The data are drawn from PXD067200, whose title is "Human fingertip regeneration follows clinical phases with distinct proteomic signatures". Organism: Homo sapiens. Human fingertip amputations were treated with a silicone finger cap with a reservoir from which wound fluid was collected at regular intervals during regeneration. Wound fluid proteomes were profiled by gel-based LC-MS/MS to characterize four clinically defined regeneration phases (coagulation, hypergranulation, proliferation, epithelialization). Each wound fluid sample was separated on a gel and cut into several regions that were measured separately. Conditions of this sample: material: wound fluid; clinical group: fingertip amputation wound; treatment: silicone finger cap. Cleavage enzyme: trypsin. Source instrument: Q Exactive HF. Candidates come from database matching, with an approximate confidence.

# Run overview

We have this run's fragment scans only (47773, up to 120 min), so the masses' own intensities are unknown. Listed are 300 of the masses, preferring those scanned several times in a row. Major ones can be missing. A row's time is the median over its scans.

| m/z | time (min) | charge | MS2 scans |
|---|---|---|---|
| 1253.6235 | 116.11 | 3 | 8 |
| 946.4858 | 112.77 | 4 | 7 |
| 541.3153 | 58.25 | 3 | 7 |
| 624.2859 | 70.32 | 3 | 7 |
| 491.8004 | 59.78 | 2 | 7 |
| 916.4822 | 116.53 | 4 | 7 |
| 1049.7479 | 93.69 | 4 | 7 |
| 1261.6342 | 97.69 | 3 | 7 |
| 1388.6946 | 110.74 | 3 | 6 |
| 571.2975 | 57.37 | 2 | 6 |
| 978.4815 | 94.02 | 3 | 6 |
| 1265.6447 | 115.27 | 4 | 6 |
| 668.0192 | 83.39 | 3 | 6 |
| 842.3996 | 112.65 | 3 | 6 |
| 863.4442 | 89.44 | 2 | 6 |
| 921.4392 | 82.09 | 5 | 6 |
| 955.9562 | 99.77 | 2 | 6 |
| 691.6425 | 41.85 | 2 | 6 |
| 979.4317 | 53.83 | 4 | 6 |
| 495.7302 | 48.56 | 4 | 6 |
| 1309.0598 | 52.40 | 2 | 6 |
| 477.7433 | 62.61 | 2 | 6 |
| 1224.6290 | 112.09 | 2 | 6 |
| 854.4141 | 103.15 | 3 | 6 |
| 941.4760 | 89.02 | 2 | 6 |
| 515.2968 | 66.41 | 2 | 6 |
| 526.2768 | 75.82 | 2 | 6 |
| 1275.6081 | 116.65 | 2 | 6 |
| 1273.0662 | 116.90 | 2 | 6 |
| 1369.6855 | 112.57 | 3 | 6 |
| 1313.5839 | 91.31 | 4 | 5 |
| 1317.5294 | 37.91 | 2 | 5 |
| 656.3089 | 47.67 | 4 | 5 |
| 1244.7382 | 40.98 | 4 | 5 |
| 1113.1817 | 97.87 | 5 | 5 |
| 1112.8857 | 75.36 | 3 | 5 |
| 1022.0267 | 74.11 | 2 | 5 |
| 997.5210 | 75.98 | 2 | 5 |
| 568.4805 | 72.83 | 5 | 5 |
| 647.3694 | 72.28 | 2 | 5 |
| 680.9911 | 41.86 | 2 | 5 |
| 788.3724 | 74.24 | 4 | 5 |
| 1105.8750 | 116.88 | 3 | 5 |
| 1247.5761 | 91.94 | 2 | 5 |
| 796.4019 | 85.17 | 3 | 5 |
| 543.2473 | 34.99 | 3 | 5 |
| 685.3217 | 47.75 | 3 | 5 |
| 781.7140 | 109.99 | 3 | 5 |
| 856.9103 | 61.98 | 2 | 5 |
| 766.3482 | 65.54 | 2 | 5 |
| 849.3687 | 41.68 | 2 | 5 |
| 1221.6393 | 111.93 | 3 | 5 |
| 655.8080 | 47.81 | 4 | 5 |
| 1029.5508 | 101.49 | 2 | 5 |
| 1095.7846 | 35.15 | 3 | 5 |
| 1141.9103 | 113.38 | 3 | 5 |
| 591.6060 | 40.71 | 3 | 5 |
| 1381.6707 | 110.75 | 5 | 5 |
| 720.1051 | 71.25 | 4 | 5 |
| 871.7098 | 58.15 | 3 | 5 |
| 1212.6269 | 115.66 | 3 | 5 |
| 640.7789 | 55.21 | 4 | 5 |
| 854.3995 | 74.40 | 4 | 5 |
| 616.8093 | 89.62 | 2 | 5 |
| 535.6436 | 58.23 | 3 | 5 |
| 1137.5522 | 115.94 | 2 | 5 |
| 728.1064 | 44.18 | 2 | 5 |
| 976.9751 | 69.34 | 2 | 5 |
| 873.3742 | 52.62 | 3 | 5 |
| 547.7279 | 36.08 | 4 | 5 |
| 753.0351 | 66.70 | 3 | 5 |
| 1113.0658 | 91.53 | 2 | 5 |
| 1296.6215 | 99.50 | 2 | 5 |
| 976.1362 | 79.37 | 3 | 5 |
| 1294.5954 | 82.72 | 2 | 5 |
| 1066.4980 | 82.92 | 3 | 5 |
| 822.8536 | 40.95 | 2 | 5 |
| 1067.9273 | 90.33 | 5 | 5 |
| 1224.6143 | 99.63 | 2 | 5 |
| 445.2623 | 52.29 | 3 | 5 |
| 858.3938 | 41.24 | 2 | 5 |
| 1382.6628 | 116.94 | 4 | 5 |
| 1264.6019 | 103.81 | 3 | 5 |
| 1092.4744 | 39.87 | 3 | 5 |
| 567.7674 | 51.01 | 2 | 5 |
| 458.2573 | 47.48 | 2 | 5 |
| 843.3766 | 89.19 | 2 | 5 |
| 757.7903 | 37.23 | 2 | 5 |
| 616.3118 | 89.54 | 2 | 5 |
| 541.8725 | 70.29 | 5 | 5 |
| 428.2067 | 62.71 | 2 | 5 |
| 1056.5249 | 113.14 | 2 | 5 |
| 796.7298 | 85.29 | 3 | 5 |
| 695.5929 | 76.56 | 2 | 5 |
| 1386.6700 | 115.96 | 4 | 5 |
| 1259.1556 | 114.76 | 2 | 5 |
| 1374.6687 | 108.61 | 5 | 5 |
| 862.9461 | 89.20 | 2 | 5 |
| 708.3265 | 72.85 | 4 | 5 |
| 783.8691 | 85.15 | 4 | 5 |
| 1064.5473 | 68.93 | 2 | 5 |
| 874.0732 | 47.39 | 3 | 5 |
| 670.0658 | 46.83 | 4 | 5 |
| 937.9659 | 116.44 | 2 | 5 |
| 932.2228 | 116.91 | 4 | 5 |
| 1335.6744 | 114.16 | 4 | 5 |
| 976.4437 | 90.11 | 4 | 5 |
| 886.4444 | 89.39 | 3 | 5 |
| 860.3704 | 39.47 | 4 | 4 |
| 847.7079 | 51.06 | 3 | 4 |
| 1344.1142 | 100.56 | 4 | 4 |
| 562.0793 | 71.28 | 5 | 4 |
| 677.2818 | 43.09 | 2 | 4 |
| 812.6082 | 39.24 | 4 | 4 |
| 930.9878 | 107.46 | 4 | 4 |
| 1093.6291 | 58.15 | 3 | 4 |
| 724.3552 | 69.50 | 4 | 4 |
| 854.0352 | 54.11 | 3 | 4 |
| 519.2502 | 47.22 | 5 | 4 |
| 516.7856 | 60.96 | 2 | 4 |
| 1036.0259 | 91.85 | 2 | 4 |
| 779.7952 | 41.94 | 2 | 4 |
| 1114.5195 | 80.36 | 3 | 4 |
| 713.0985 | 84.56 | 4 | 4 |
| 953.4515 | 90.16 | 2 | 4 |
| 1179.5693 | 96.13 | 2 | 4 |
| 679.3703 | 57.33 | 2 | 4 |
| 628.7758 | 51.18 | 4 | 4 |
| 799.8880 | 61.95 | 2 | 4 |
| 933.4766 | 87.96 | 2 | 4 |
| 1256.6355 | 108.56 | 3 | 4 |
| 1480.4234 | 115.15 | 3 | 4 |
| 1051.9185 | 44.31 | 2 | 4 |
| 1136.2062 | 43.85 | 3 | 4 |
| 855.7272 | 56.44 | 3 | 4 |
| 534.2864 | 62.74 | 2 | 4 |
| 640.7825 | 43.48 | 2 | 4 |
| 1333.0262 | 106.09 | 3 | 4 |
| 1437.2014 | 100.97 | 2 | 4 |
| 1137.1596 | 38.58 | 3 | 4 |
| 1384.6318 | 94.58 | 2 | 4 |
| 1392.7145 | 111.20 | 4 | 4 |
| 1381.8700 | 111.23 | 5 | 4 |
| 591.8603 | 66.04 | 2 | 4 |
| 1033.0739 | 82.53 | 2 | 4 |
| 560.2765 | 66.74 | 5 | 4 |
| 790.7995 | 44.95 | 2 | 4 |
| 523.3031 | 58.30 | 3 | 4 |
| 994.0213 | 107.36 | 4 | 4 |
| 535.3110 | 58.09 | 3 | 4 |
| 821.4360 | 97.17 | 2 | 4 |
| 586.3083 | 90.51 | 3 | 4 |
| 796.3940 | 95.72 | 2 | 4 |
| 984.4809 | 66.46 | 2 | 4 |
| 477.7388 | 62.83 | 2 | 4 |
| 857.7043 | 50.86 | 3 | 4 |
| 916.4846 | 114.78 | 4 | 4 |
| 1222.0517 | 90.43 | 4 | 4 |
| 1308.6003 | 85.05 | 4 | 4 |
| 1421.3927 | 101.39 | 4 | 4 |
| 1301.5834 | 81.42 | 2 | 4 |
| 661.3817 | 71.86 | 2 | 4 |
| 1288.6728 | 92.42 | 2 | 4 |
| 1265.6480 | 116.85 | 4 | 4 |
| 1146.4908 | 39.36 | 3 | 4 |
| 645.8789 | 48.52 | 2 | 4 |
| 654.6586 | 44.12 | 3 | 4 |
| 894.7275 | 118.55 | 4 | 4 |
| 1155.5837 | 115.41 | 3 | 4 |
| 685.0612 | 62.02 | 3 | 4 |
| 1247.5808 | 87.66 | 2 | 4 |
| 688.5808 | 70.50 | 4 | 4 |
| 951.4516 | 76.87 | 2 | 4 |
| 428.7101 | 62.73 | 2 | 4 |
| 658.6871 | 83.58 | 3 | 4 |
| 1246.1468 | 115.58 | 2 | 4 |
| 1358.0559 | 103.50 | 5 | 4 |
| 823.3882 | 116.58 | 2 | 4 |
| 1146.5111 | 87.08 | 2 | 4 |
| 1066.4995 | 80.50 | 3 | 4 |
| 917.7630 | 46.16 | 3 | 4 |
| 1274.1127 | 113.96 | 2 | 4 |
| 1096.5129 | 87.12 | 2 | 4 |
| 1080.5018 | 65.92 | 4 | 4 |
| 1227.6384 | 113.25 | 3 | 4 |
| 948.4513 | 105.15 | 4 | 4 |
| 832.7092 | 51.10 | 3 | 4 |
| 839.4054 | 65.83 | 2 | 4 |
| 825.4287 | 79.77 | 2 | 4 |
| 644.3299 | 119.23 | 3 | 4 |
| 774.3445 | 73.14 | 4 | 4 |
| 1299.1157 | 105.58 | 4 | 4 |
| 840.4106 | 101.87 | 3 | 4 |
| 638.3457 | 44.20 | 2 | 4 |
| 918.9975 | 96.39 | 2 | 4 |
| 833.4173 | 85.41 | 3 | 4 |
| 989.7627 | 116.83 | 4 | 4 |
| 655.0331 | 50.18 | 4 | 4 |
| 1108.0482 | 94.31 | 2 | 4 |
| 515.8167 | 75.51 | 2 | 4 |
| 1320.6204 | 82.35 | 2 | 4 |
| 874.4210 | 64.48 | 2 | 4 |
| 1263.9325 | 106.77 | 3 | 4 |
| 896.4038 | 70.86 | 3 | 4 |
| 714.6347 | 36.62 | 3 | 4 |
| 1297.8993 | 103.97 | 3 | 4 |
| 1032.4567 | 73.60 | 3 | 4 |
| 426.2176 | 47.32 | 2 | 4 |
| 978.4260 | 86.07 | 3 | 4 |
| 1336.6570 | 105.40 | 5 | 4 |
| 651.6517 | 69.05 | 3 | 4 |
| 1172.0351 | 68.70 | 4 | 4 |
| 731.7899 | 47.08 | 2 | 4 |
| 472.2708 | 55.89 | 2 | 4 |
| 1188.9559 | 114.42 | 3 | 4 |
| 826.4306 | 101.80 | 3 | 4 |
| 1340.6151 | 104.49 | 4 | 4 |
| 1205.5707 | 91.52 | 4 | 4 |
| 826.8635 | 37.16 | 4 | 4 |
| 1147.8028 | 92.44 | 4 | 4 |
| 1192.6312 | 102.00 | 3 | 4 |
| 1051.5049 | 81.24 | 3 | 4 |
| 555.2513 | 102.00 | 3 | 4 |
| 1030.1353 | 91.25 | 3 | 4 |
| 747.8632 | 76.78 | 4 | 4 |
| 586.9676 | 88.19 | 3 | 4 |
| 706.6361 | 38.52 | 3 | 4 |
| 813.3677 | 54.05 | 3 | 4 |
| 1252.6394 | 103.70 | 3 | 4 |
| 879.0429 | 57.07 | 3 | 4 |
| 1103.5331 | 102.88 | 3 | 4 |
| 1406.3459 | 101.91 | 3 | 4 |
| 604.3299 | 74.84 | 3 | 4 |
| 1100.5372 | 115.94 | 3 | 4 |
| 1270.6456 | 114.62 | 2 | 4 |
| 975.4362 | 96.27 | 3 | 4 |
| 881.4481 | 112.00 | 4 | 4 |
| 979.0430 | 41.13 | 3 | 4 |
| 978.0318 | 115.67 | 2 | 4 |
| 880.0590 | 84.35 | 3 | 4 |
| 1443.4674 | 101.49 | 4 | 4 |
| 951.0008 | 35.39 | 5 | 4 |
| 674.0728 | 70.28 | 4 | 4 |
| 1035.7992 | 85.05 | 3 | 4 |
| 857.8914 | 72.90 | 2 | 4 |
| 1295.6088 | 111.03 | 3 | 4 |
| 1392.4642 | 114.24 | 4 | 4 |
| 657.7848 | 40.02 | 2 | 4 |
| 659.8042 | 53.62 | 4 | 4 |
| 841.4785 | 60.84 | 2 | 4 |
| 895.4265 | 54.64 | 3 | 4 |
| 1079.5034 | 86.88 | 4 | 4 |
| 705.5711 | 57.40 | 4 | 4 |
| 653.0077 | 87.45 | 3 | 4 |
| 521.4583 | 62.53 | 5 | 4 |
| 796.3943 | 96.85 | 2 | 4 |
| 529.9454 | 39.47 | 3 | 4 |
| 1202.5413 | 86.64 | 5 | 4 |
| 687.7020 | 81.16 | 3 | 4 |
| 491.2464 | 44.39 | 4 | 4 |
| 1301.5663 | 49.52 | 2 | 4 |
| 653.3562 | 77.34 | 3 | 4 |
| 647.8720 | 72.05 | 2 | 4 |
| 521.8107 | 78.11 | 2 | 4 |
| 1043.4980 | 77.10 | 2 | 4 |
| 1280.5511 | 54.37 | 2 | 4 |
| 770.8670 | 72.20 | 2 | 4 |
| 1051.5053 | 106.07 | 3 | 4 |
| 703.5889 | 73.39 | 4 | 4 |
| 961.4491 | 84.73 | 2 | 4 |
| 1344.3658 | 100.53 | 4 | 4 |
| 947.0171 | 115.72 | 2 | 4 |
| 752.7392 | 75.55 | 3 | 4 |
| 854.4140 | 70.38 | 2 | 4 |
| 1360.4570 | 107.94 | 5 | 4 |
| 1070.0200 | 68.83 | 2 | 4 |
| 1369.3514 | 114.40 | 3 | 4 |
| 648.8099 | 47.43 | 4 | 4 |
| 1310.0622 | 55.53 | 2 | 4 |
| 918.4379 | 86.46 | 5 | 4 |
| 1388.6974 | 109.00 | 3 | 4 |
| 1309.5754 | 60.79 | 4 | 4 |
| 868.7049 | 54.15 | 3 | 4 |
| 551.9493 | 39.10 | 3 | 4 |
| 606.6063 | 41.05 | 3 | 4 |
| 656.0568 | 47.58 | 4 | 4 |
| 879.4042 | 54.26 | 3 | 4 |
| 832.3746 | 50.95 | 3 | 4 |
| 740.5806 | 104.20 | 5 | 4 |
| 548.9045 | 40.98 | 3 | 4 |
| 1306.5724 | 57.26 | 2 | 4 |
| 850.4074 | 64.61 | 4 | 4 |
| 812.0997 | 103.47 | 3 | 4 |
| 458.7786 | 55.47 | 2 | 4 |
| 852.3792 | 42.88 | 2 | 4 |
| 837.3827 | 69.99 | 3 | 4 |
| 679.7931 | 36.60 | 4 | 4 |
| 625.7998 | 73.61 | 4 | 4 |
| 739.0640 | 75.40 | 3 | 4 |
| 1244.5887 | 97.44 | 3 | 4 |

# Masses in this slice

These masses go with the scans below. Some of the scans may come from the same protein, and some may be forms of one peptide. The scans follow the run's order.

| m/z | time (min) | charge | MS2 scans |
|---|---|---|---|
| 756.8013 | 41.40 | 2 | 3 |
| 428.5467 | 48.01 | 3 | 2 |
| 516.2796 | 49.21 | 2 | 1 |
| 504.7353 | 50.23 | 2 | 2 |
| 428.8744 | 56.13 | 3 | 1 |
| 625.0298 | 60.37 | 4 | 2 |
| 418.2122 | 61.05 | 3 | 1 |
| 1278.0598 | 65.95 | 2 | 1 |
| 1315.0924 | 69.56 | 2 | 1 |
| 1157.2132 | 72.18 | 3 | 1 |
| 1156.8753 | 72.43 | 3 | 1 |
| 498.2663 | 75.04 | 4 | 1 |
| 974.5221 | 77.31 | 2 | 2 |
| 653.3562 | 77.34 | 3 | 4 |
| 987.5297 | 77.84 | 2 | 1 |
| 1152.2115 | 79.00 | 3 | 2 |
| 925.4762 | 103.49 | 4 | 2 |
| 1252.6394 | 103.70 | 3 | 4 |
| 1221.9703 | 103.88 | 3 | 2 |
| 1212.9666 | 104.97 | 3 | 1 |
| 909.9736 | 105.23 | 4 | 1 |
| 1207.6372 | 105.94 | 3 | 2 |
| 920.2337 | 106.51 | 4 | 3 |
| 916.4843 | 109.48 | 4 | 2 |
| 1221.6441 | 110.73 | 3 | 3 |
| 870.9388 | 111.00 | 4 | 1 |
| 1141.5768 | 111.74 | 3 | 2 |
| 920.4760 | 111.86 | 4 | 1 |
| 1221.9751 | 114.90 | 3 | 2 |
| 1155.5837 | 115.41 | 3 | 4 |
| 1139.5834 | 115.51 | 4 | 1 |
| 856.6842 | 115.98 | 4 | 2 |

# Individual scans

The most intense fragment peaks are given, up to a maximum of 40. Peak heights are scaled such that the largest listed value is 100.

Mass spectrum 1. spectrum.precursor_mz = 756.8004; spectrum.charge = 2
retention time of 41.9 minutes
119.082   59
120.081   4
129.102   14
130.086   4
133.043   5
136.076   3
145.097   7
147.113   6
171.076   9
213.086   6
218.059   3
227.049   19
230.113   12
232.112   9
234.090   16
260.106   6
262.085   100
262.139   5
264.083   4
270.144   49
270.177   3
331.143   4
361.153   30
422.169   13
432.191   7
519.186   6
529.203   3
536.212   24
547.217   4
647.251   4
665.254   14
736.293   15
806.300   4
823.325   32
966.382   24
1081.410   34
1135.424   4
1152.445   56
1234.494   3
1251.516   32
Ions assigned: 129.102 (y1-H2O), 130.086 (y1-NH3), 133.043 (immonium C(cam)), 147.113 (y1), 232.112 (C(+57.02)V-CO internal), 234.090 (a2), 260.106 (C(+57.02)V internal), 262.085 (b2), 262.139 (y2), 331.143 (C(+57.02)VA internal), 361.153 (b3), 422.169 (y3), 432.191 (b4), 519.186 (y4-NH3), 529.203 (b5-H2O), 536.212 (y4), 547.217 (b5), 647.251 (y5-H2O), 665.254 (y5), 736.293 (y6), 806.300 (y7-NH3), 823.325 (y7), 966.382 (y8), 1081.410 (y9), 1135.424 (y10-NH3), 1152.445 (y10), 1234.494 (y11-NH3), 1251.516 (y11)
Sequences that fit:
#1 TC(+57.02)VADE(+14.02)SAENC(+57.02)DK (0.90)

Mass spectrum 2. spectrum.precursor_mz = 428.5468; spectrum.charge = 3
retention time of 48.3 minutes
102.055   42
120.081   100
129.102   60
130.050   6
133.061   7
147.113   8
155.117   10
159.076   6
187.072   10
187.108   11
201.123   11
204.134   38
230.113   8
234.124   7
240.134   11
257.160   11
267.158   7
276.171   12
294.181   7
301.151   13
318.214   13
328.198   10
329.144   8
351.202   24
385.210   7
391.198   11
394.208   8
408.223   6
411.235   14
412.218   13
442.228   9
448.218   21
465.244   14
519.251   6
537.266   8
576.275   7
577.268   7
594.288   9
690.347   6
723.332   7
Ions assigned: 102.055 (immonium E), 120.081 (immonium F), 159.076 (GE-CO internal), 187.072 (GE internal), 187.108 (y1-NH3), 204.134 (y1), 276.171 (b2), 351.202 (y2), 391.198 (b3), 448.218 (y3-NH3), 465.244 (y3), 576.275 (y4-H2O), 577.268 (y4-NH3), 594.288 (y4), 690.347 (b6), 723.332 (y5)
Sequences that fit:
#1 FKDLGEENFK(+57.02) (0.65)

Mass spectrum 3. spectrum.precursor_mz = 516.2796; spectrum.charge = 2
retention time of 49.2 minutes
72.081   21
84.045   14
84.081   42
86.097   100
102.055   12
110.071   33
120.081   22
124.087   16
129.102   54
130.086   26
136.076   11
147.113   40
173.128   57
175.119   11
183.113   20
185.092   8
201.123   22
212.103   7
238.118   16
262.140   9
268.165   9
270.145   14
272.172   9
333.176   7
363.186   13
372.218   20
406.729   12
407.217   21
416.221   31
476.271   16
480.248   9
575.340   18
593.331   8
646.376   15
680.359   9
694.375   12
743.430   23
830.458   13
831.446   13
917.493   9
Ions assigned: no assignments
Sequences that fit: no peptide assigned

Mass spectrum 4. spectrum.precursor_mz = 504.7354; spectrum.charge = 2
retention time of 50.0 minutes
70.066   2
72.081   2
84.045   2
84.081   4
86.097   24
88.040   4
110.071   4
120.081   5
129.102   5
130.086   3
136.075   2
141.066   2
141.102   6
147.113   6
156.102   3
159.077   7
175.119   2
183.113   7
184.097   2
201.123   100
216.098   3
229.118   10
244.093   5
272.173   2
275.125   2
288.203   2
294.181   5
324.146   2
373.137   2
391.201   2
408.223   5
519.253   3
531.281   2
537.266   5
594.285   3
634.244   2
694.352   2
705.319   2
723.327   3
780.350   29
Ions assigned: 84.045 (immonium E-H2O), 84.081 (immonium K-NH3), 86.097 (immonium L/I), 88.040 (a1), 120.081 (immonium F), 129.102 (y1-H2O), 130.086 (y1-NH3), 147.113 (y1), 201.123 (a2), 216.098 (GE(+57.02)-CO internal), 229.118 (b2), 244.093 (GE(+57.02) internal), 294.181 (y2), 373.137 (GE(+57.02)E internal), 391.201 (y3-NH3), 408.223 (y3), 519.253 (y4-H2O), 537.266 (y4), 705.319 (y5-H2O), 723.327 (y5), 780.350 (y6)
Sequences that fit:
#1 DLGE(+57.02)ENFK (0.70)

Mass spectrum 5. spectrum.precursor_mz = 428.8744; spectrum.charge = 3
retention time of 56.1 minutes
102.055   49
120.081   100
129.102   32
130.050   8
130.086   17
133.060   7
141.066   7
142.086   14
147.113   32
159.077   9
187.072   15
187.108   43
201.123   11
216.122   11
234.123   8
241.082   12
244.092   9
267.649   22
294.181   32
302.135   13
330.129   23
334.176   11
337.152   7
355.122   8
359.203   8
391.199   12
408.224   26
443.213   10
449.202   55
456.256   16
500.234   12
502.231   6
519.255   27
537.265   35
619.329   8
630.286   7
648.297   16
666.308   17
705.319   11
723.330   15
Ions assigned: 102.055 (immonium E), 120.081 (immonium F), 129.102 (y1-H2O), 130.086 (y1-NH3), 147.113 (y1), 159.077 (b2-NH3++), 187.072 (GE internal), 244.092 (EN internal), 294.181 (y2), 302.135 (K(+58.01)D internal), 334.176 (b2), 391.199 (y3-NH3), 408.224 (y3), 449.202 (b3), 519.255 (y4-H2O), 537.265 (y4), 648.297 (y5-H2O), 666.308 (y5), 705.319 (y6-H2O), 723.330 (y6)
Sequences that fit:
#1 FK(+58.01)DLGEENFK (0.70)
#2 (+58.01)-FKDLGEENFK (0.05)
The peaks do not settle the modification site.

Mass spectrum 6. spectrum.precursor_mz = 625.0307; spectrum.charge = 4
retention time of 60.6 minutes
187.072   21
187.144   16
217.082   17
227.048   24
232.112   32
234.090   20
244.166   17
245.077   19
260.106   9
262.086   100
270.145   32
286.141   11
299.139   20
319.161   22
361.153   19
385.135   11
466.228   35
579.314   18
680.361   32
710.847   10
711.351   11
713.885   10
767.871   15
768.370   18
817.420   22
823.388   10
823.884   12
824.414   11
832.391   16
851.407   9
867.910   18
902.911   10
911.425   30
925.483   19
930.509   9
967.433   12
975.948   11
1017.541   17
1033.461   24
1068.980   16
Ions assigned: 187.072 (AD internal), 217.082 (ES internal), 232.112 (C(+57.02)V-CO internal), 234.090 (a2), 245.077 (DE internal), 260.106 (C(+57.02)V internal), 262.086 (b2), 286.141 (VAD internal), 319.161 (y3), 361.153 (b3), 466.228 (y4), 579.314 (y5), 680.361 (y6), 710.847 (y12++), 711.351 (y12++ iso1), 767.871 (y13++), 768.370 (y13++ iso1), 817.420 (y7), 823.388 (y14-H2O++), 823.884 (y14-NH3++), 832.391 (y14++), 867.910 (y15++), 902.911 (y16-NH3++), 911.425 (y16++), 930.509 (y8), 967.433 (y17-NH3++), 975.948 (y17++), 1017.541 (y9), 1033.461 (y18++), 1068.980 (y19++)
Sequences that fit:
#1 TC(+57.02)VADESAENC(+57.02)DKSLHTLFGDK (0.99)

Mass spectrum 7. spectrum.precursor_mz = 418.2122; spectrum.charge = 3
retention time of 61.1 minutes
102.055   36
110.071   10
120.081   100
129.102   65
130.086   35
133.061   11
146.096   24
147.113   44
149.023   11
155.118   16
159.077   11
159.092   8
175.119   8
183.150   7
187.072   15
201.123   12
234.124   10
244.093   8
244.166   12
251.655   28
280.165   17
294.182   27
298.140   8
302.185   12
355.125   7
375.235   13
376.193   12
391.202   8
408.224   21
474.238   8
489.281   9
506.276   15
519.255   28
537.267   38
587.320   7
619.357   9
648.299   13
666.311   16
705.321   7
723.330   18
Ions assigned: 102.055 (immonium E), 120.081 (immonium F), 129.102 (y1-H2O), 130.086 (y1-NH3), 146.096 (a1), 147.113 (y1), 159.077 (GE-CO internal), 187.072 (GE internal), 244.093 (EN internal), 294.182 (y2), 302.185 (b2), 391.202 (y3-NH3), 408.224 (y3), 519.255 (y4-H2O), 537.267 (y4), 587.320 (b5), 648.299 (y5-H2O), 666.311 (y5), 705.321 (y6-H2O), 723.330 (y6)
Sequences that fit:
#1 (+26.02)-FKDLGEENFK (0.85)

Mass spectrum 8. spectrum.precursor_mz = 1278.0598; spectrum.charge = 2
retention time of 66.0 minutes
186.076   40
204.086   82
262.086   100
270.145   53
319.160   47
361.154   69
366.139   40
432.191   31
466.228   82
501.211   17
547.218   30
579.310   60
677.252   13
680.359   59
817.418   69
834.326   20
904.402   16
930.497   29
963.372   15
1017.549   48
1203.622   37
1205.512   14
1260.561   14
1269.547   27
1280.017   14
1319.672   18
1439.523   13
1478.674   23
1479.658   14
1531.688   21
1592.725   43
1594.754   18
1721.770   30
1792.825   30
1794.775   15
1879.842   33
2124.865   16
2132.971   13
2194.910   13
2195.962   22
Against scan 6, the neutral mass is about 58.01 Da heavier. Recurring here: that scan's b3, y3, y4, y5, y6, y7, y8 and y9.
Ions assigned: 262.086 (b2), 319.160 (y3), 361.154 (b3), 432.191 (b4), 466.228 (y4), 547.218 (b5), 579.310 (y5), 680.359 (y6), 817.418 (y7), 834.326 (b8), 930.497 (y8), 963.372 (b9), 1017.549 (y9), 1203.622 (y10), 1269.547 (p-NH3++), 1478.674 (y12), 1592.725 (y13), 1721.770 (y14), 1792.825 (y15), 1879.842 (y16)
Sequences that fit:
#1 TC(+57.02)VADESAENC(+57.02)DK(+58.01)SLHTLFGDK (0.75)

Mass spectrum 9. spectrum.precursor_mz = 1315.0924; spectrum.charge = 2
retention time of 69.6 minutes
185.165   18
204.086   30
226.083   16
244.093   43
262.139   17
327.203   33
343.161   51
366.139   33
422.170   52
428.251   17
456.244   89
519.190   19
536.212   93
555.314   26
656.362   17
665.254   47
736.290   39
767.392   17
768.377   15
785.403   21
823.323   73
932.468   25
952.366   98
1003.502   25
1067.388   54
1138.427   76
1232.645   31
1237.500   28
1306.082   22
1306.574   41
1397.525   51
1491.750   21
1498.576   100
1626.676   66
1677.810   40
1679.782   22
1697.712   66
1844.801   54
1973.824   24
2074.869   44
Relative to scan 1, the neutral mass is about 1116.58 Da heavier. Recurring here: scan 1's y2, y3, y4, y5, y6 and y7.
Ions assigned: 185.165 (a2), 226.083 (NE-H2O internal), 244.093 (NE internal), 262.139 (y2), 327.203 (b3), 343.161 (VNE internal), 422.170 (y3), 428.251 (a4), 456.244 (b4), 519.190 (y4-NH3), 536.212 (y4), 555.314 (b5), 656.362 (b6), 665.254 (y5), 736.290 (y6), 767.392 (b7-H2O), 768.377 (b7-NH3), 785.403 (b7), 823.323 (y7), 932.468 (b8), 952.366 (y8), 1003.502 (b9), 1067.388 (y9), 1138.427 (y10), 1232.645 (b11), 1237.500 (y11), 1306.082 (p-H2O++), 1306.574 (p-NH3++), 1397.525 (y12), 1491.750 (b13), 1498.576 (y13), 1626.676 (y14), 1677.810 (b15), 1697.712 (y15), 1973.824 (y17), 2074.869 (y18)
Sequences that fit:
#1 LVNEVTEFAKTC(+57.02)VADESAENC(+57.02)DK (0.99)

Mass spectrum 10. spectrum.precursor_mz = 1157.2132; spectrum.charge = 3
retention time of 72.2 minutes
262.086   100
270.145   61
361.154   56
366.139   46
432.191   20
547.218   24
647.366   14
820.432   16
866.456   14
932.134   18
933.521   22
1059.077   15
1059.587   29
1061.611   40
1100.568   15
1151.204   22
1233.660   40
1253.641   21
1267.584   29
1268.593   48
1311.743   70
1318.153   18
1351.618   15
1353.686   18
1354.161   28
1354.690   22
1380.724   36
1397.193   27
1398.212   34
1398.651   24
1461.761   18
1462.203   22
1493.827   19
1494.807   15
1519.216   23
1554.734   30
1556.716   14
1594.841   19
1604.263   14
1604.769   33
Ions assigned: 262.086 (b2), 361.154 (b3), 432.191 (b4), 547.218 (b5), 820.432 (y7), 866.456 (y15++), 933.521 (y8), 1059.587 (y18++), 1061.611 (y9), 1151.204 (p-H2O+++), 1233.660 (y11), 1354.161 (y23++), 1380.724 (y12), 1462.203 (y25++), 1493.827 (y13), 1594.841 (y14), 1604.769 (y28++)
Sequences that fit:
#1 TC(+57.02)VADESAENC(+57.02)DK(+58.01)SLHTLFGDKLC(+57.02)TVATLR (0.35)

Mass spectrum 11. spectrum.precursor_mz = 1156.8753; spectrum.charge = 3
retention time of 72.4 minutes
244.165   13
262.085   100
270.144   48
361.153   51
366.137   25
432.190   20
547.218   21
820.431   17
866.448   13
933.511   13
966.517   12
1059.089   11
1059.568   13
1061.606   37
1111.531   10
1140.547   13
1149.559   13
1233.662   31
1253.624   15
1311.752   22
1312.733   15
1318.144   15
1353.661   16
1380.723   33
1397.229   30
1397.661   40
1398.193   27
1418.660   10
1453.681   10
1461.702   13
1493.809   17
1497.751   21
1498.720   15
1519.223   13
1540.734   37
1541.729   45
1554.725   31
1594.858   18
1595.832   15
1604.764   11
Against scan 6, this peptide measures about 971.51 Da heavier. The peaks in common include scan 6's b2 and b3. Moved by the same mass, divided by the ion's charge: scan 6's y13++ to 1253.624 (y21++ here), y14++ to 1318.144 (y22++ here), y15++ to 1353.661 (y23++ here), y17++ to 1461.702 (y25++ here), y18++ to 1519.223 (y26++ here).
Ions assigned: 262.085 (b2), 361.153 (b3), 432.190 (b4), 547.218 (b5), 820.431 (y7), 866.448 (y15++), 933.511 (y8), 966.517 (y17++), 1059.089 (y18++), 1061.606 (y9), 1233.662 (y11), 1253.624 (y21++), 1318.144 (y22++), 1353.661 (y23++), 1380.723 (y12), 1461.702 (y25++), 1493.809 (y13), 1519.223 (y26++), 1554.725 (y27++), 1594.858 (y14)
Sequences that fit:
#1 TC(+57.02)VADESAENC(+57.02)DK(+57.02)SLHTLFGDKLC(+57.02)TVATLR (0.80)
#2 TC(+57.02)VADESAENC(+57.02)D(+57.02)KSLHTLFGDKLC(+57.02)TVATLR (0.05)
The peaks do not settle the modification site.

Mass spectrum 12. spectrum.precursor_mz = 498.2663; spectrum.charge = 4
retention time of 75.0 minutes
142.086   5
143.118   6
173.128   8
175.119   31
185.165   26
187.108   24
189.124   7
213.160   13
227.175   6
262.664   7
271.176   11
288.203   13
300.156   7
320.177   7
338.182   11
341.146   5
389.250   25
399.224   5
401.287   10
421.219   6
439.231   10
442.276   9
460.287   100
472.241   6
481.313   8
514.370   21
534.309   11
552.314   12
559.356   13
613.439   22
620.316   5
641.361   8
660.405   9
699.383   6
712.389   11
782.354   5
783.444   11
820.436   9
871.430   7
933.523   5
Ions assigned: 173.128 (a2), 175.119 (y1), 271.176 (y2-NH3), 288.203 (y2), 338.182 (b3), 389.250 (y3), 421.219 (b4-H2O), 439.231 (b4), 442.276 (y4-H2O), 460.287 (y4), 472.241 (GDK(+58.01)L internal), 552.314 (b5), 559.356 (y5), 660.405 (y6), 699.383 (b6), 820.436 (y7), 871.430 (b8), 933.523 (y8)
Sequences that fit:
#1 SLHTLFGDK(+58.01)LC(+57.02)TVATLR (0.75)

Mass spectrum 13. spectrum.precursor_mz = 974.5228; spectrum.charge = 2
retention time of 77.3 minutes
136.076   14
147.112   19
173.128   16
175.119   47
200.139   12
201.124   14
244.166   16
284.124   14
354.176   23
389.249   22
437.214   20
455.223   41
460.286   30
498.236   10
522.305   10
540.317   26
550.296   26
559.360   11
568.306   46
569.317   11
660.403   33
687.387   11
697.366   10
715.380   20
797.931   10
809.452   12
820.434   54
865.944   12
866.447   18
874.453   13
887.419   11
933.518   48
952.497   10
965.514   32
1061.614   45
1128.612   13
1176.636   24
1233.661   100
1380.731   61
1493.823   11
Ions assigned: 173.128 (a2), 175.119 (y1), 201.124 (b2), 354.176 (b3), 389.249 (y3), 437.214 (b4-H2O), 455.223 (b4), 460.286 (y4), 522.305 (y9-H2O++), 540.317 (a5), 550.296 (b5-H2O), 559.360 (y5), 568.306 (b5), 660.403 (y6), 697.366 (b6-H2O), 715.380 (b6), 797.931 (y14++), 820.434 (y7), 865.944 (y15-NH3++), 866.447 (y15-NH3++ iso1), 874.453 (y15++), 887.419 (b8), 933.518 (y8), 965.514 (p-H2O++), 1061.614 (y9), 1128.612 (b10), 1176.636 (y10), 1233.661 (y11), 1380.731 (y12), 1493.823 (y13)
Sequences that fit:
#1 SLH(+15.99)TLFGDKLC(+57.02)TVATLR (0.90)

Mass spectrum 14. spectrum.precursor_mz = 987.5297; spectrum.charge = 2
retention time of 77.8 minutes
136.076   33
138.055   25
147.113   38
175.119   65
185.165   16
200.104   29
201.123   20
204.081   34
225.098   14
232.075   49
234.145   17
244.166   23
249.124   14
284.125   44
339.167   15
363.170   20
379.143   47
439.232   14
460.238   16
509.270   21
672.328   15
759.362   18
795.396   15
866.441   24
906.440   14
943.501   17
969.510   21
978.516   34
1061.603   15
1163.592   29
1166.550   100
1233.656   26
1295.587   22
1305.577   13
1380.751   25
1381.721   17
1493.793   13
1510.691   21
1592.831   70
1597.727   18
Ions assigned: no assignments
Sequences that fit: unassigned

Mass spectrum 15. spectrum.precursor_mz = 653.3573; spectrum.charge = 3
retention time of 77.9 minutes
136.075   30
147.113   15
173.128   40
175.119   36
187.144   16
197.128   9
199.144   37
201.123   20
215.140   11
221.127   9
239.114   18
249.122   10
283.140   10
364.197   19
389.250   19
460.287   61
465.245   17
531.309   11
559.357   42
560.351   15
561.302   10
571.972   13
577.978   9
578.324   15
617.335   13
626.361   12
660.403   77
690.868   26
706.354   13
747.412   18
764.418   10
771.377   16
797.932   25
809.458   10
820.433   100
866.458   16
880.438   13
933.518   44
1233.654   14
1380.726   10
Against scan 13, this peptide measures about 10.02 Da heavier. The peaks in common include scan 13's y4, y5, y6, y7, y8, y11, y12 and y14++. Shifted by that mass: scan 13's b3 to 364.197, b4 to 465.245, b5 to 578.324.
Ions assigned: 173.128 (TV-CO internal), 175.119 (y1), 187.144 (TL-CO internal), 197.128 (TL-H2O internal), 199.144 (a2), 201.123 (TV internal), 215.140 (TL internal), 239.114 (HT internal), 364.197 (b3), 389.250 (y3), 460.287 (y4), 465.245 (b4), 531.309 (y9++), 559.357 (y5), 561.302 (b10-NH3++), 577.978 (y15+++), 578.324 (b5), 617.335 (y11++), 660.403 (y6), 690.868 (y12++), 747.412 (y13++), 797.932 (y14++), 820.433 (y7), 866.458 (y15++), 933.518 (y8), 1233.654 (y11), 1380.726 (y12)
Sequences that fit:
#1 (+26.02)-SLHTLFGDKLC(+57.02)TVATLR (0.85)

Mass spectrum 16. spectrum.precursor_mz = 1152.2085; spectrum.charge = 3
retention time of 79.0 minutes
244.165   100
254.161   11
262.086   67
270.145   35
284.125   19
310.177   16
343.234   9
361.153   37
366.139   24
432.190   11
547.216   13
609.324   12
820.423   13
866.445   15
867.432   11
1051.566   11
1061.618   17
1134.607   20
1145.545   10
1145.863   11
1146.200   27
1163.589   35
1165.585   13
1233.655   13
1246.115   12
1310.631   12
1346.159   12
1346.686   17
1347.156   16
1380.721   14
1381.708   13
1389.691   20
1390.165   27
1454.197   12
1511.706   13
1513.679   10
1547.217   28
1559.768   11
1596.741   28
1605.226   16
Ions assigned: 262.086 (b2), 361.153 (b3), 432.190 (b4), 547.216 (b5), 820.423 (y7), 1061.618 (y9), 1146.200 (p-H2O+++), 1233.655 (y11), 1346.686 (y23++), 1380.721 (y12), 1390.165 (y24++)
Sequences that fit:
#1 TC(+57.02)VADESAENC(+57.02)DK(+43.01)SLHTLFGDKLC(+57.02)TVATLR (0.30)

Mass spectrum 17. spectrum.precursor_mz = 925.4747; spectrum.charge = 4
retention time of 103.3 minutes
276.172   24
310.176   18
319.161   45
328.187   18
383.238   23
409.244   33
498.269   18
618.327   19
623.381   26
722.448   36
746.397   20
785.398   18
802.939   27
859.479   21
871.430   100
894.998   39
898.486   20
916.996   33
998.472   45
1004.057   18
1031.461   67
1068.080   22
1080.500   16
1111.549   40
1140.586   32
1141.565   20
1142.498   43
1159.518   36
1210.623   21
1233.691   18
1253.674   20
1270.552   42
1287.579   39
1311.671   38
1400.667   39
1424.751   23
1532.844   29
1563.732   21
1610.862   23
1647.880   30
Ions assigned: 276.172 (b2), 383.238 (y3), 498.269 (y4), 746.397 (b13++), 802.939 (b14++), 859.479 (b15++), 871.430 (y7), 894.998 (b16++), 1004.057 (b18++), 1031.461 (y8), 1068.080 (b19++), 1080.500 (b9), 1141.565 (y29+++), 1142.498 (y9-NH3), 1159.518 (y9), 1270.552 (y10-NH3), 1287.579 (y10), 1400.667 (y11), 1563.732 (y12)
Sequences that fit:
#1 FKDLGEENFKALVLIAFAQYLQQC(+57.02)PFEDHVK isolated at M+1 (0.90)

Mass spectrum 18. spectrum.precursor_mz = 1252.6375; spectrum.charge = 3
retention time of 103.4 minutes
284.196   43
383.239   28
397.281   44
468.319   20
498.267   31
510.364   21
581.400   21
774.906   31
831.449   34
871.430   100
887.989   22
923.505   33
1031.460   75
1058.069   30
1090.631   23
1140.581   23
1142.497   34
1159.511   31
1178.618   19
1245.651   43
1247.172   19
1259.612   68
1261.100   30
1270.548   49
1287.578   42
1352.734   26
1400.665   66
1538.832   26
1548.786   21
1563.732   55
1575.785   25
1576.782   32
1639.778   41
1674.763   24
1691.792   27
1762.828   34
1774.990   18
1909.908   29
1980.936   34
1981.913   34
Ions assigned: 284.196 (ALV internal), 383.239 (y3), 397.281 (ALVL internal), 498.267 (y4), 871.430 (y7), 1031.460 (y8), 1142.497 (y9-NH3), 1159.511 (y9), 1178.618 (b20++), 1245.651 (y21++), 1270.548 (y10-NH3), 1287.578 (y10), 1400.665 (y11), 1563.732 (y12), 1674.763 (y13-NH3), 1691.792 (y13), 1762.828 (y14), 1909.908 (y15), 1980.936 (y16)
Sequences that fit:
#1 FK(+58.01)DLGEENFKALVLIAFAQYLQQC(+57.02)PFEDHVK (0.20)
#2 FKDLGEENFK(+58.01)ALVLIAFAQYLQQC(+57.02)PFEDHVK (0.15)
The peaks do not settle the modification site.

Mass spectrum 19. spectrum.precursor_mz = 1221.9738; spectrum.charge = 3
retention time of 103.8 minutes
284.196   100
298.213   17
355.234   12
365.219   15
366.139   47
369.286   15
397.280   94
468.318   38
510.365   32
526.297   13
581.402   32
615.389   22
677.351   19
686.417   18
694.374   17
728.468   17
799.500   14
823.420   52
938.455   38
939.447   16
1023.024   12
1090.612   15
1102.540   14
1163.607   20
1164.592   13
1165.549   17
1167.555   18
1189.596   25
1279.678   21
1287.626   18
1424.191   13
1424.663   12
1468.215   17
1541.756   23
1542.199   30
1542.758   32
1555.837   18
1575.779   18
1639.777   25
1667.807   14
Ions assigned: no assignments
Sequences that fit: none found

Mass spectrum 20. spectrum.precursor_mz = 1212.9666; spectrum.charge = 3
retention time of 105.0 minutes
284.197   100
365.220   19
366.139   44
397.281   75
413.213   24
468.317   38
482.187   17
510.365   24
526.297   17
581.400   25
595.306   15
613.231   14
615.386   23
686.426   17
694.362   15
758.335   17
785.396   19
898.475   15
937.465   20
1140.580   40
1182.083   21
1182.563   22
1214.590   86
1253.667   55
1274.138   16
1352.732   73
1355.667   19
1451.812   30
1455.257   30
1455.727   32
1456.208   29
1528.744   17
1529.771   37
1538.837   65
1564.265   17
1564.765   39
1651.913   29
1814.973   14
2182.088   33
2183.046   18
Ions assigned: 284.197 (b3), 365.220 (y3), 397.281 (b4), 510.365 (b5), 581.400 (b6), 595.306 (y5), 937.465 (y8), 1274.138 (y21++), 1355.667 (y22++), 1528.744 (y25++), 1564.265 (y26++), 1564.765 (y26++ iso1)
Sequences that fit:
#1 ALVLIAFAQYLQQC(+57.02)PFEDH(+15.99)VKLVNEVTEFAK (0.25)
#2 ALVLIAFAQYLQQC(+57.02)P(+15.99)FEDHVKLVNEVTEFAK (0.10)
The peaks do not settle the modification site.

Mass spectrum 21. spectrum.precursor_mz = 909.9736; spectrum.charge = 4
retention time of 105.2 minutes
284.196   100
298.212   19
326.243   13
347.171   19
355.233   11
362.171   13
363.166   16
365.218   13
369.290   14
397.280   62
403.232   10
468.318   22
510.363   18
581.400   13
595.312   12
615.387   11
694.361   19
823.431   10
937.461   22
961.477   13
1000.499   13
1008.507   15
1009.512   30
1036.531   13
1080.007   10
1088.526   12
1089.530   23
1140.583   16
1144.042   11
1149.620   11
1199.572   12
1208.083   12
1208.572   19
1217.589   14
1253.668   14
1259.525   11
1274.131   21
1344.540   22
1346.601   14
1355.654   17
Ions assigned: 284.196 (b3), 298.212 (LIA internal), 326.243 (LVL internal), 347.171 (FAQ internal), 363.166 (AQY internal), 365.218 (y3), 397.280 (b4), 403.232 (IAFA internal), 510.363 (b5), 581.400 (b6), 595.312 (y5), 937.461 (y8), 1009.512 (y17++), 1036.531 (y9), 1089.530 (y18++), 1140.583 (b29+++), 1149.620 (y10), 1208.572 (y20-H2O++), 1217.589 (y20++), 1274.131 (y21++), 1355.654 (y22++)
Sequences that fit:
#1 ALVLIAFAQYLQQC(+57.02)PFEDH(+15.99)VKLVNEVTEFAK (0.45)
#2 ALVLIAFAQYLQQC(+57.02)P(+15.99)FEDHVKLVNEVTEFAK (0.20)
The peaks do not settle the modification site.

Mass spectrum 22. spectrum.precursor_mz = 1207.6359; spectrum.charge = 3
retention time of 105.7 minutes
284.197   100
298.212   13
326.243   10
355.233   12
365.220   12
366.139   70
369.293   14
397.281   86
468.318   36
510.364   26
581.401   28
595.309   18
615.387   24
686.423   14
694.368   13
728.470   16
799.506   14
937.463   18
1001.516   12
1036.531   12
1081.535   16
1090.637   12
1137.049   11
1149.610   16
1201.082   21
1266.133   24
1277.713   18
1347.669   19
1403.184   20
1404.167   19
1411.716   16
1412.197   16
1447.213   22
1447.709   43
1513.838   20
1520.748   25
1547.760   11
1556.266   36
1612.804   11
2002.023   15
Ions assigned: 284.197 (b3), 298.212 (LIA internal), 326.243 (LVL internal), 365.220 (y3), 397.281 (b4), 510.364 (b5), 581.401 (b6), 595.309 (y5), 728.470 (b7), 799.506 (b8), 937.463 (y8), 1001.516 (y17++), 1036.531 (y9), 1081.535 (y18++), 1090.637 (b10), 1137.049 (y19-NH3++), 1149.610 (y10), 1201.082 (y20-NH3++), 1266.133 (y21++), 1277.713 (y11), 1347.669 (y22++), 1403.184 (y23-NH3++), 1447.213 (y24++), 1447.709 (y24++ iso1), 1513.838 (y13), 1520.748 (y25++), 1547.760 (y26-NH3++), 1556.266 (y26++), 1612.804 (y27++), 2002.023 (y17)
Sequences that fit:
#1 ALVLIAFAQYLQQC(+57.02)PFEDHVKLVNEVTEFAK (0.99)

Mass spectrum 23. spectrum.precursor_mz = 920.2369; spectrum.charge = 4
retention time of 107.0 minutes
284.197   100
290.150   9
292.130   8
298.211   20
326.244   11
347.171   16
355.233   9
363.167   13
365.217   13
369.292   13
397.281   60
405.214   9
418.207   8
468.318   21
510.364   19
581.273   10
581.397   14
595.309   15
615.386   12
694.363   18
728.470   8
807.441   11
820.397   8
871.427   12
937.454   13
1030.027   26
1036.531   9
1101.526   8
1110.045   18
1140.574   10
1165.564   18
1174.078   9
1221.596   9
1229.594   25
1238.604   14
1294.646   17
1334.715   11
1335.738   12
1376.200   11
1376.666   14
Ions assigned: 284.197 (b3), 290.150 (AFA internal), 292.130 (QY internal), 298.211 (LIA internal), 326.244 (LVL internal), 347.171 (FAQ internal), 363.167 (AQY internal), 365.217 (y3), 397.281 (b4), 405.214 (QYL internal), 418.207 (AFAQ internal), 510.364 (b5), 581.397 (b6), 595.309 (y5), 728.470 (b7), 937.454 (y8), 1030.027 (y17++), 1036.531 (y9), 1101.526 (y18-NH3++), 1110.045 (y18++), 1165.564 (y19-NH3++), 1174.078 (y19++), 1229.594 (y20-NH3++), 1294.646 (y21++), 1334.715 (y11)
Sequences that fit:
#1 ALVLIAFAQYLQQC(+57.02)PFEDHVK(+57.02)LVNEVTEFAK (0.25)
#2 ALVLIAFAQYLQQC(+57.02)PFEDH(+57.02)VKLVNEVTEFAK (0.05)
The peaks do not settle the modification site.

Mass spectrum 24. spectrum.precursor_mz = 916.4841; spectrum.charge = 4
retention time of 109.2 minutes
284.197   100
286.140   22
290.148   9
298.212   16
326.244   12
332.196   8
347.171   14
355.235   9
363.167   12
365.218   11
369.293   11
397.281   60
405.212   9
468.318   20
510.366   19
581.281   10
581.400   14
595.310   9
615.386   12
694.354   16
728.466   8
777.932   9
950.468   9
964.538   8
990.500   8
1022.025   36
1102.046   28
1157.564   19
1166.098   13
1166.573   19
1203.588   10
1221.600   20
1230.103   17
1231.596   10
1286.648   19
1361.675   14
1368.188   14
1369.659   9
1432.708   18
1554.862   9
Ions assigned: 284.197 (b3), 290.148 (AFA internal), 298.212 (LIA internal), 326.244 (LVL internal), 332.196 (IAF internal), 347.171 (FAQ internal), 363.167 (AQY internal), 365.218 (y3), 397.281 (b4), 405.212 (QYL internal), 510.366 (b5), 581.400 (b6), 595.310 (y5), 728.466 (b7), 1157.564 (y19-H2O++), 1166.573 (y19++), 1221.600 (y20-H2O++), 1432.708 (y23++)
Sequences that fit:
#1 ALVLIAFAQYLQQC(+57.02)PFEDHVK(+42.05)LVNEVTEFAK (0.30)

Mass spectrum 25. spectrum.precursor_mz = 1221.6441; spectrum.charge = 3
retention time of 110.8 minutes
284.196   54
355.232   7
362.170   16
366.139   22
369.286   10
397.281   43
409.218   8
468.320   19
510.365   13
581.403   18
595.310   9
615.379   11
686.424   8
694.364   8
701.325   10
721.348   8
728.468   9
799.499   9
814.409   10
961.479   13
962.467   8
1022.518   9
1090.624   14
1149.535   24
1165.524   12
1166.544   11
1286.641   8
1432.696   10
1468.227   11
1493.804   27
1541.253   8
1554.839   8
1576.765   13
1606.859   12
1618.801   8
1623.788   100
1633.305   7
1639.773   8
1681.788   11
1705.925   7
Ions assigned: 284.196 (b3), 369.286 (a4), 397.281 (b4), 510.365 (b5), 581.403 (b6), 595.310 (y5), 694.364 (y6), 728.468 (b7), 799.499 (b8), 1090.624 (b10), 1432.696 (y23++), 1468.227 (y24++)
Sequences that fit:
#1 ALVLIAFAQYLQQC(+57.02)PFEDHVK(+42.05)LVNEVTEFAK (0.30)

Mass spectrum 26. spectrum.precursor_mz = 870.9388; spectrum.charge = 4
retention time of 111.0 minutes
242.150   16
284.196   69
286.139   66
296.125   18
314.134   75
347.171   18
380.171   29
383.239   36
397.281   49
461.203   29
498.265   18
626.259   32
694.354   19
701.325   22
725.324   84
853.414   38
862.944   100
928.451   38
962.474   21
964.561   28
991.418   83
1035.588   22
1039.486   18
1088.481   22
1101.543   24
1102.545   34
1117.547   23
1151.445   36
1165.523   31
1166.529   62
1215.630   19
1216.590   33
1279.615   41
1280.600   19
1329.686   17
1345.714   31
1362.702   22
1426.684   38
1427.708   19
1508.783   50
Ions assigned: no assignments
Sequences that fit: no confident match

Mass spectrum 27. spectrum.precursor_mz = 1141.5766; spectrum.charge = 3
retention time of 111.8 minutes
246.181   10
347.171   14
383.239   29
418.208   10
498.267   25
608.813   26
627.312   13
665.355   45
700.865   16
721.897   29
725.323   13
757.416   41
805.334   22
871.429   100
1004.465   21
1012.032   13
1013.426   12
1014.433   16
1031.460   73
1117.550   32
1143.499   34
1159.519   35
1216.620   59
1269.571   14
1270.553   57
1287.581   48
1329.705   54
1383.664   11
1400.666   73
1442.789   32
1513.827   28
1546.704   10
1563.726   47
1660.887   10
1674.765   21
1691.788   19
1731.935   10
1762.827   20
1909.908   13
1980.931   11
Ions assigned: 246.181 (y2), 347.171 (FAQ internal), 383.239 (y3), 418.208 (AFAQ internal), 498.267 (y4), 608.813 (b11++), 627.312 (y5), 665.355 (b12++), 721.897 (b13++), 725.323 (PFEDHV internal), 757.416 (b14++), 805.334 (b7), 871.429 (y7), 1004.465 (b9), 1012.032 (b18++), 1014.433 (y8-NH3), 1031.460 (y8), 1117.550 (b10), 1159.519 (y9), 1216.620 (b11), 1269.571 (y10-H2O), 1270.553 (y10-NH3), 1287.581 (y10), 1329.705 (b12), 1400.666 (y11), 1442.789 (b13), 1513.827 (b14), 1546.704 (y12-NH3), 1563.726 (y12), 1660.887 (b15), 1674.765 (y13-NH3), 1691.788 (y13), 1731.935 (b16), 1762.827 (y14), 1909.908 (y15), 1980.931 (y16)
Sequences that fit:
#1 DLGEENFKALVLIAFAQYLQQC(+57.02)PFEDHVK (0.99)

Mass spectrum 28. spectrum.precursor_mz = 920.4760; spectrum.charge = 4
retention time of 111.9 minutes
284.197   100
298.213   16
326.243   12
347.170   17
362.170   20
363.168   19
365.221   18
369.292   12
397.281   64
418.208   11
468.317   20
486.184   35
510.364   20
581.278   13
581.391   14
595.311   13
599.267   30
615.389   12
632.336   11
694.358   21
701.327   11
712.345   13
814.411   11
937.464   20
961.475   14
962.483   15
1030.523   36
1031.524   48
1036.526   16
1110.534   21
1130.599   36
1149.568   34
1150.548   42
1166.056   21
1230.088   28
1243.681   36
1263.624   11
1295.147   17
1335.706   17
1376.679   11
Ions assigned: 284.197 (b3), 298.213 (LIA internal), 326.243 (LVL internal), 347.170 (FAQ internal), 363.168 (AQY internal), 365.221 (y3), 397.281 (b4), 418.208 (AFAQ internal), 510.364 (b5), 581.391 (b6), 595.311 (y5), 937.464 (y8), 1030.523 (y17++), 1036.526 (y9), 1110.534 (y18++), 1166.056 (y19-NH3++), 1230.088 (y20-NH3++), 1295.147 (y21++), 1335.706 (y11), 1376.679 (y22++)
Sequences that fit:
#1 ALVLIAFAQYLQQC(+57.02)PFEDHVK(+58.01)LVNEVTEFAK (0.40)

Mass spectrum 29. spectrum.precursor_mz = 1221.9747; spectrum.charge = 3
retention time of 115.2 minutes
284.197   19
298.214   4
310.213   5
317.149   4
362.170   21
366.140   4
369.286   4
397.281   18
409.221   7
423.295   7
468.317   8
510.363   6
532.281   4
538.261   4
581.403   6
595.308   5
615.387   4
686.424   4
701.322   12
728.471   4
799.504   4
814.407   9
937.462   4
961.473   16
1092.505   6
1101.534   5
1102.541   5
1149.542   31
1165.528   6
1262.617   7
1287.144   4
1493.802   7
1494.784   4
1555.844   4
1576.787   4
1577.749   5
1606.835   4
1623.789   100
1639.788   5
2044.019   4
Ions assigned: no assignments
Sequences that fit: unassigned

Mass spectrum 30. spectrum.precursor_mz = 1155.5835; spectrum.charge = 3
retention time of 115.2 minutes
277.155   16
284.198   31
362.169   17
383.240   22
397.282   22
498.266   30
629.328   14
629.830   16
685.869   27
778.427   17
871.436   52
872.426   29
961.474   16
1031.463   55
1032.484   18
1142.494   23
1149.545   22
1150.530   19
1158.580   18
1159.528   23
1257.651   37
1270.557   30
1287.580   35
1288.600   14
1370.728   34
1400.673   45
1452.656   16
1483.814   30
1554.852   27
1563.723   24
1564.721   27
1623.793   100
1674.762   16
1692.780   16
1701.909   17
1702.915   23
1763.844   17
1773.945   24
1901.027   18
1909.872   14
Ions assigned: 277.155 (YL internal), 284.198 (ALV internal), 383.240 (y3), 397.282 (ALVL internal), 498.266 (y4), 629.830 (b11++), 778.427 (b14++), 871.436 (y7), 1031.463 (y8), 1142.494 (y9-NH3), 1159.528 (y9), 1270.557 (y10-NH3), 1287.580 (y10), 1400.673 (y11), 1563.723 (y12), 1564.721 (y12 iso1), 1674.762 (y13-NH3), 1702.915 (b15), 1773.945 (b16), 1909.872 (y15)
Sequences that fit:
#1 DLGEENFK(+42.01)ALVLIAFAQYLQQC(+57.02)PFEDHVK (0.20)
#2 (+42.01)-DLGEENFKALVLIAFAQYLQQC(+57.02)PFEDHVK (0.05)
The peaks do not settle the modification site.

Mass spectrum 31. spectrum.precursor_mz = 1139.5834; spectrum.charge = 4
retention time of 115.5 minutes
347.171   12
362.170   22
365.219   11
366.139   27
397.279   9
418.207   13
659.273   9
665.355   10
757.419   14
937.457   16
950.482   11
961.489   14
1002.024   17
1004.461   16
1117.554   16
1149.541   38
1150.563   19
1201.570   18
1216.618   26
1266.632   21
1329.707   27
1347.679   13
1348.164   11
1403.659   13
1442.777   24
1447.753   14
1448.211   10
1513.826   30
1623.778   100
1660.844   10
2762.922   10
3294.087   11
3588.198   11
Ions assigned: 347.171 (FAQ internal), 365.219 (y3), 397.279 (ALVL internal), 418.207 (AFAQ internal), 665.355 (b12++), 757.419 (b14++), 1002.024 (y17++), 1004.461 (b9), 1117.554 (b10), 1201.570 (y20-NH3++), 1216.618 (b11), 1266.632 (y21++), 1329.707 (b12), 1348.164 (y22++), 1403.659 (y23-NH3++), 1442.777 (b13), 1513.826 (b14), 1660.844 (y28-H2O++)
Sequences that fit:
#1 DLGEENFKALVLIAFAQYLQQC(+57.02)PFEDHVKLVN(+0.98)EVTEFAK isolated at M+1 (0.55)
#2 DLGEENFKALVLIAFAQYLQQC(+57.02)PFEDHVKLVNEVTEFAK isolated at M+2 (0.25)
Either deamidation, or the instrument picked a heavier isotope.

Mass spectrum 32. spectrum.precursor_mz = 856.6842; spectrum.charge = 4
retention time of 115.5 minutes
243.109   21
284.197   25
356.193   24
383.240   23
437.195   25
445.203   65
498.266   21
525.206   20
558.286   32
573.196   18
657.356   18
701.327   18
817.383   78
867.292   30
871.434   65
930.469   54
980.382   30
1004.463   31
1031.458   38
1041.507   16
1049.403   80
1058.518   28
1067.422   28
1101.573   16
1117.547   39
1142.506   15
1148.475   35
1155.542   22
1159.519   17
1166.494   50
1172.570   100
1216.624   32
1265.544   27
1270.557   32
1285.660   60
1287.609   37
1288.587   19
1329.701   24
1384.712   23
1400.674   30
Ions assigned: 284.197 (ALV internal), 383.240 (y3), 498.266 (y4), 871.434 (y7), 1004.463 (b9), 1031.458 (y8), 1117.547 (b10), 1142.506 (y9-NH3), 1159.519 (y9), 1216.624 (b11), 1270.557 (y10-NH3), 1329.701 (b12), 1400.674 (y11)
Sequences that fit:
#1 DLGEENFKALVLIAFAQYLQQC(+57.02)PFEDHVK isolated at M+1 (0.90)

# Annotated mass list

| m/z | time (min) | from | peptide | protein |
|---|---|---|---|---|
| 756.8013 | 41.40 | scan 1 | TC(+57.02)VADE(+14.02)SAENC(+57.02)DK | ALB |
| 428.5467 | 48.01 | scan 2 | FKDLGEENFK(+57.02) (uncertain) | ALB, if the peptide is right |
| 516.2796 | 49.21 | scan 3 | unknown | - |
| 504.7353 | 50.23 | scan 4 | DLGE(+57.02)ENFK (uncertain) | ALB, if the peptide is right |
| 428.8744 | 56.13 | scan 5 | FK(+58.01)DLGEENFK (uncertain) | ALB, if the peptide is right |
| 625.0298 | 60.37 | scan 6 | TC(+57.02)VADESAENC(+57.02)DKSLHTLFGDK | ALB |
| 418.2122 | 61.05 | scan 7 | (+26.02)-FKDLGEENFK | ALB |
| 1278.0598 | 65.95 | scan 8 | TC(+57.02)VADESAENC(+57.02)DK(+58.01)SLHTLFGDK (uncertain) | ALB, if the peptide is right |
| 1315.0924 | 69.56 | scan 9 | LVNEVTEFAKTC(+57.02)VADESAENC(+57.02)DK | ALB |
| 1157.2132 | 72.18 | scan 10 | TC(+57.02)VADESAENC(+57.02)DK(+58.01)SLHTLFGDKLC(+57.02)TVATLR (only a guess) | ALB, if the peptide is right |
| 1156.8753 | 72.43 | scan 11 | TC(+57.02)VADESAENC(+57.02)DK(+57.02)SLHTLFGDKLC(+57.02)TVATLR (site uncertain) | ALB |
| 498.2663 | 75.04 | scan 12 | SLHTLFGDK(+58.01)LC(+57.02)TVATLR (uncertain) | ALB, if the peptide is right |
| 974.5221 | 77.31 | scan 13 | SLH(+15.99)TLFGDKLC(+57.02)TVATLR | ALB |
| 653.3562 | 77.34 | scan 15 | (+26.02)-SLHTLFGDKLC(+57.02)TVATLR | ALB |
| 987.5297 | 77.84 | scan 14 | unknown | - |
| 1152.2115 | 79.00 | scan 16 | TC(+57.02)VADESAENC(+57.02)DK(+43.01)SLHTLFGDKLC(+57.02)TVATLR (only a guess) | ALB, if the peptide is right |
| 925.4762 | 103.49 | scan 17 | FKDLGEENFKALVLIAFAQYLQQC(+57.02)PFEDHVK isolated at M+1 | ALB |
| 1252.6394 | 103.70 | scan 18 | FK(+58.01)DLGEENFKALVLIAFAQYLQQC(+57.02)PFEDHVK (only a guess) | ALB, if the peptide is right |
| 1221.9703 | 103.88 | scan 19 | unknown | - |
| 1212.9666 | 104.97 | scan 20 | ALVLIAFAQYLQQC(+57.02)PFEDH(+15.99)VKLVNEVTEFAK (only a guess) | ALB, if the peptide is right |
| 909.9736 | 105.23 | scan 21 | ALVLIAFAQYLQQC(+57.02)PFEDH(+15.99)VKLVNEVTEFAK (only a guess) | ALB, if the peptide is right |
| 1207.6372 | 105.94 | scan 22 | ALVLIAFAQYLQQC(+57.02)PFEDHVKLVNEVTEFAK | ALB |
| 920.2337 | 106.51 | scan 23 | ALVLIAFAQYLQQC(+57.02)PFEDHVK(+57.02)LVNEVTEFAK (only a guess) | ALB, if the peptide is right |
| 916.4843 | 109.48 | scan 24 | ALVLIAFAQYLQQC(+57.02)PFEDHVK(+42.05)LVNEVTEFAK (only a guess) | ALB, if the peptide is right |
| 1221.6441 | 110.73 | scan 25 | ALVLIAFAQYLQQC(+57.02)PFEDHVK(+42.05)LVNEVTEFAK (only a guess) | ALB, if the peptide is right |
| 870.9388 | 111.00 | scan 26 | unknown | - |
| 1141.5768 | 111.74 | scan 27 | DLGEENFKALVLIAFAQYLQQC(+57.02)PFEDHVK | ALB |
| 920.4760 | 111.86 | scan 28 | ALVLIAFAQYLQQC(+57.02)PFEDHVK(+58.01)LVNEVTEFAK (only a guess) | ALB, if the peptide is right |
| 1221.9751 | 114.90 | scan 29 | unknown | - |
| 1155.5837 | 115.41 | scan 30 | DLGEENFK(+42.01)ALVLIAFAQYLQQC(+57.02)PFEDHVK (only a guess) | ALB, if the peptide is right |
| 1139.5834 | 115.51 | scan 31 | DLGEENFKALVLIAFAQYLQQC(+57.02)PFEDHVKLVN(+0.98)EVTEFAK isolated at M+1 (uncertain) | ALB, if the peptide is right |
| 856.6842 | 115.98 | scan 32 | DLGEENFKALVLIAFAQYLQQC(+57.02)PFEDHVK isolated at M+1 | ALB |

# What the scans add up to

- Scans 1, 6, 7, 9, 11, 13, 15, 17, 22, 27 and 32: 9 peptides of Albumin (ALB, P02768). These scans cover residues 35-105 of its 609 residues. Scans 2, 4, 5, 8, 10, 12, 16, 18, 20, 21, 23, 24, 25, 28, 30 and 31 may belong here too.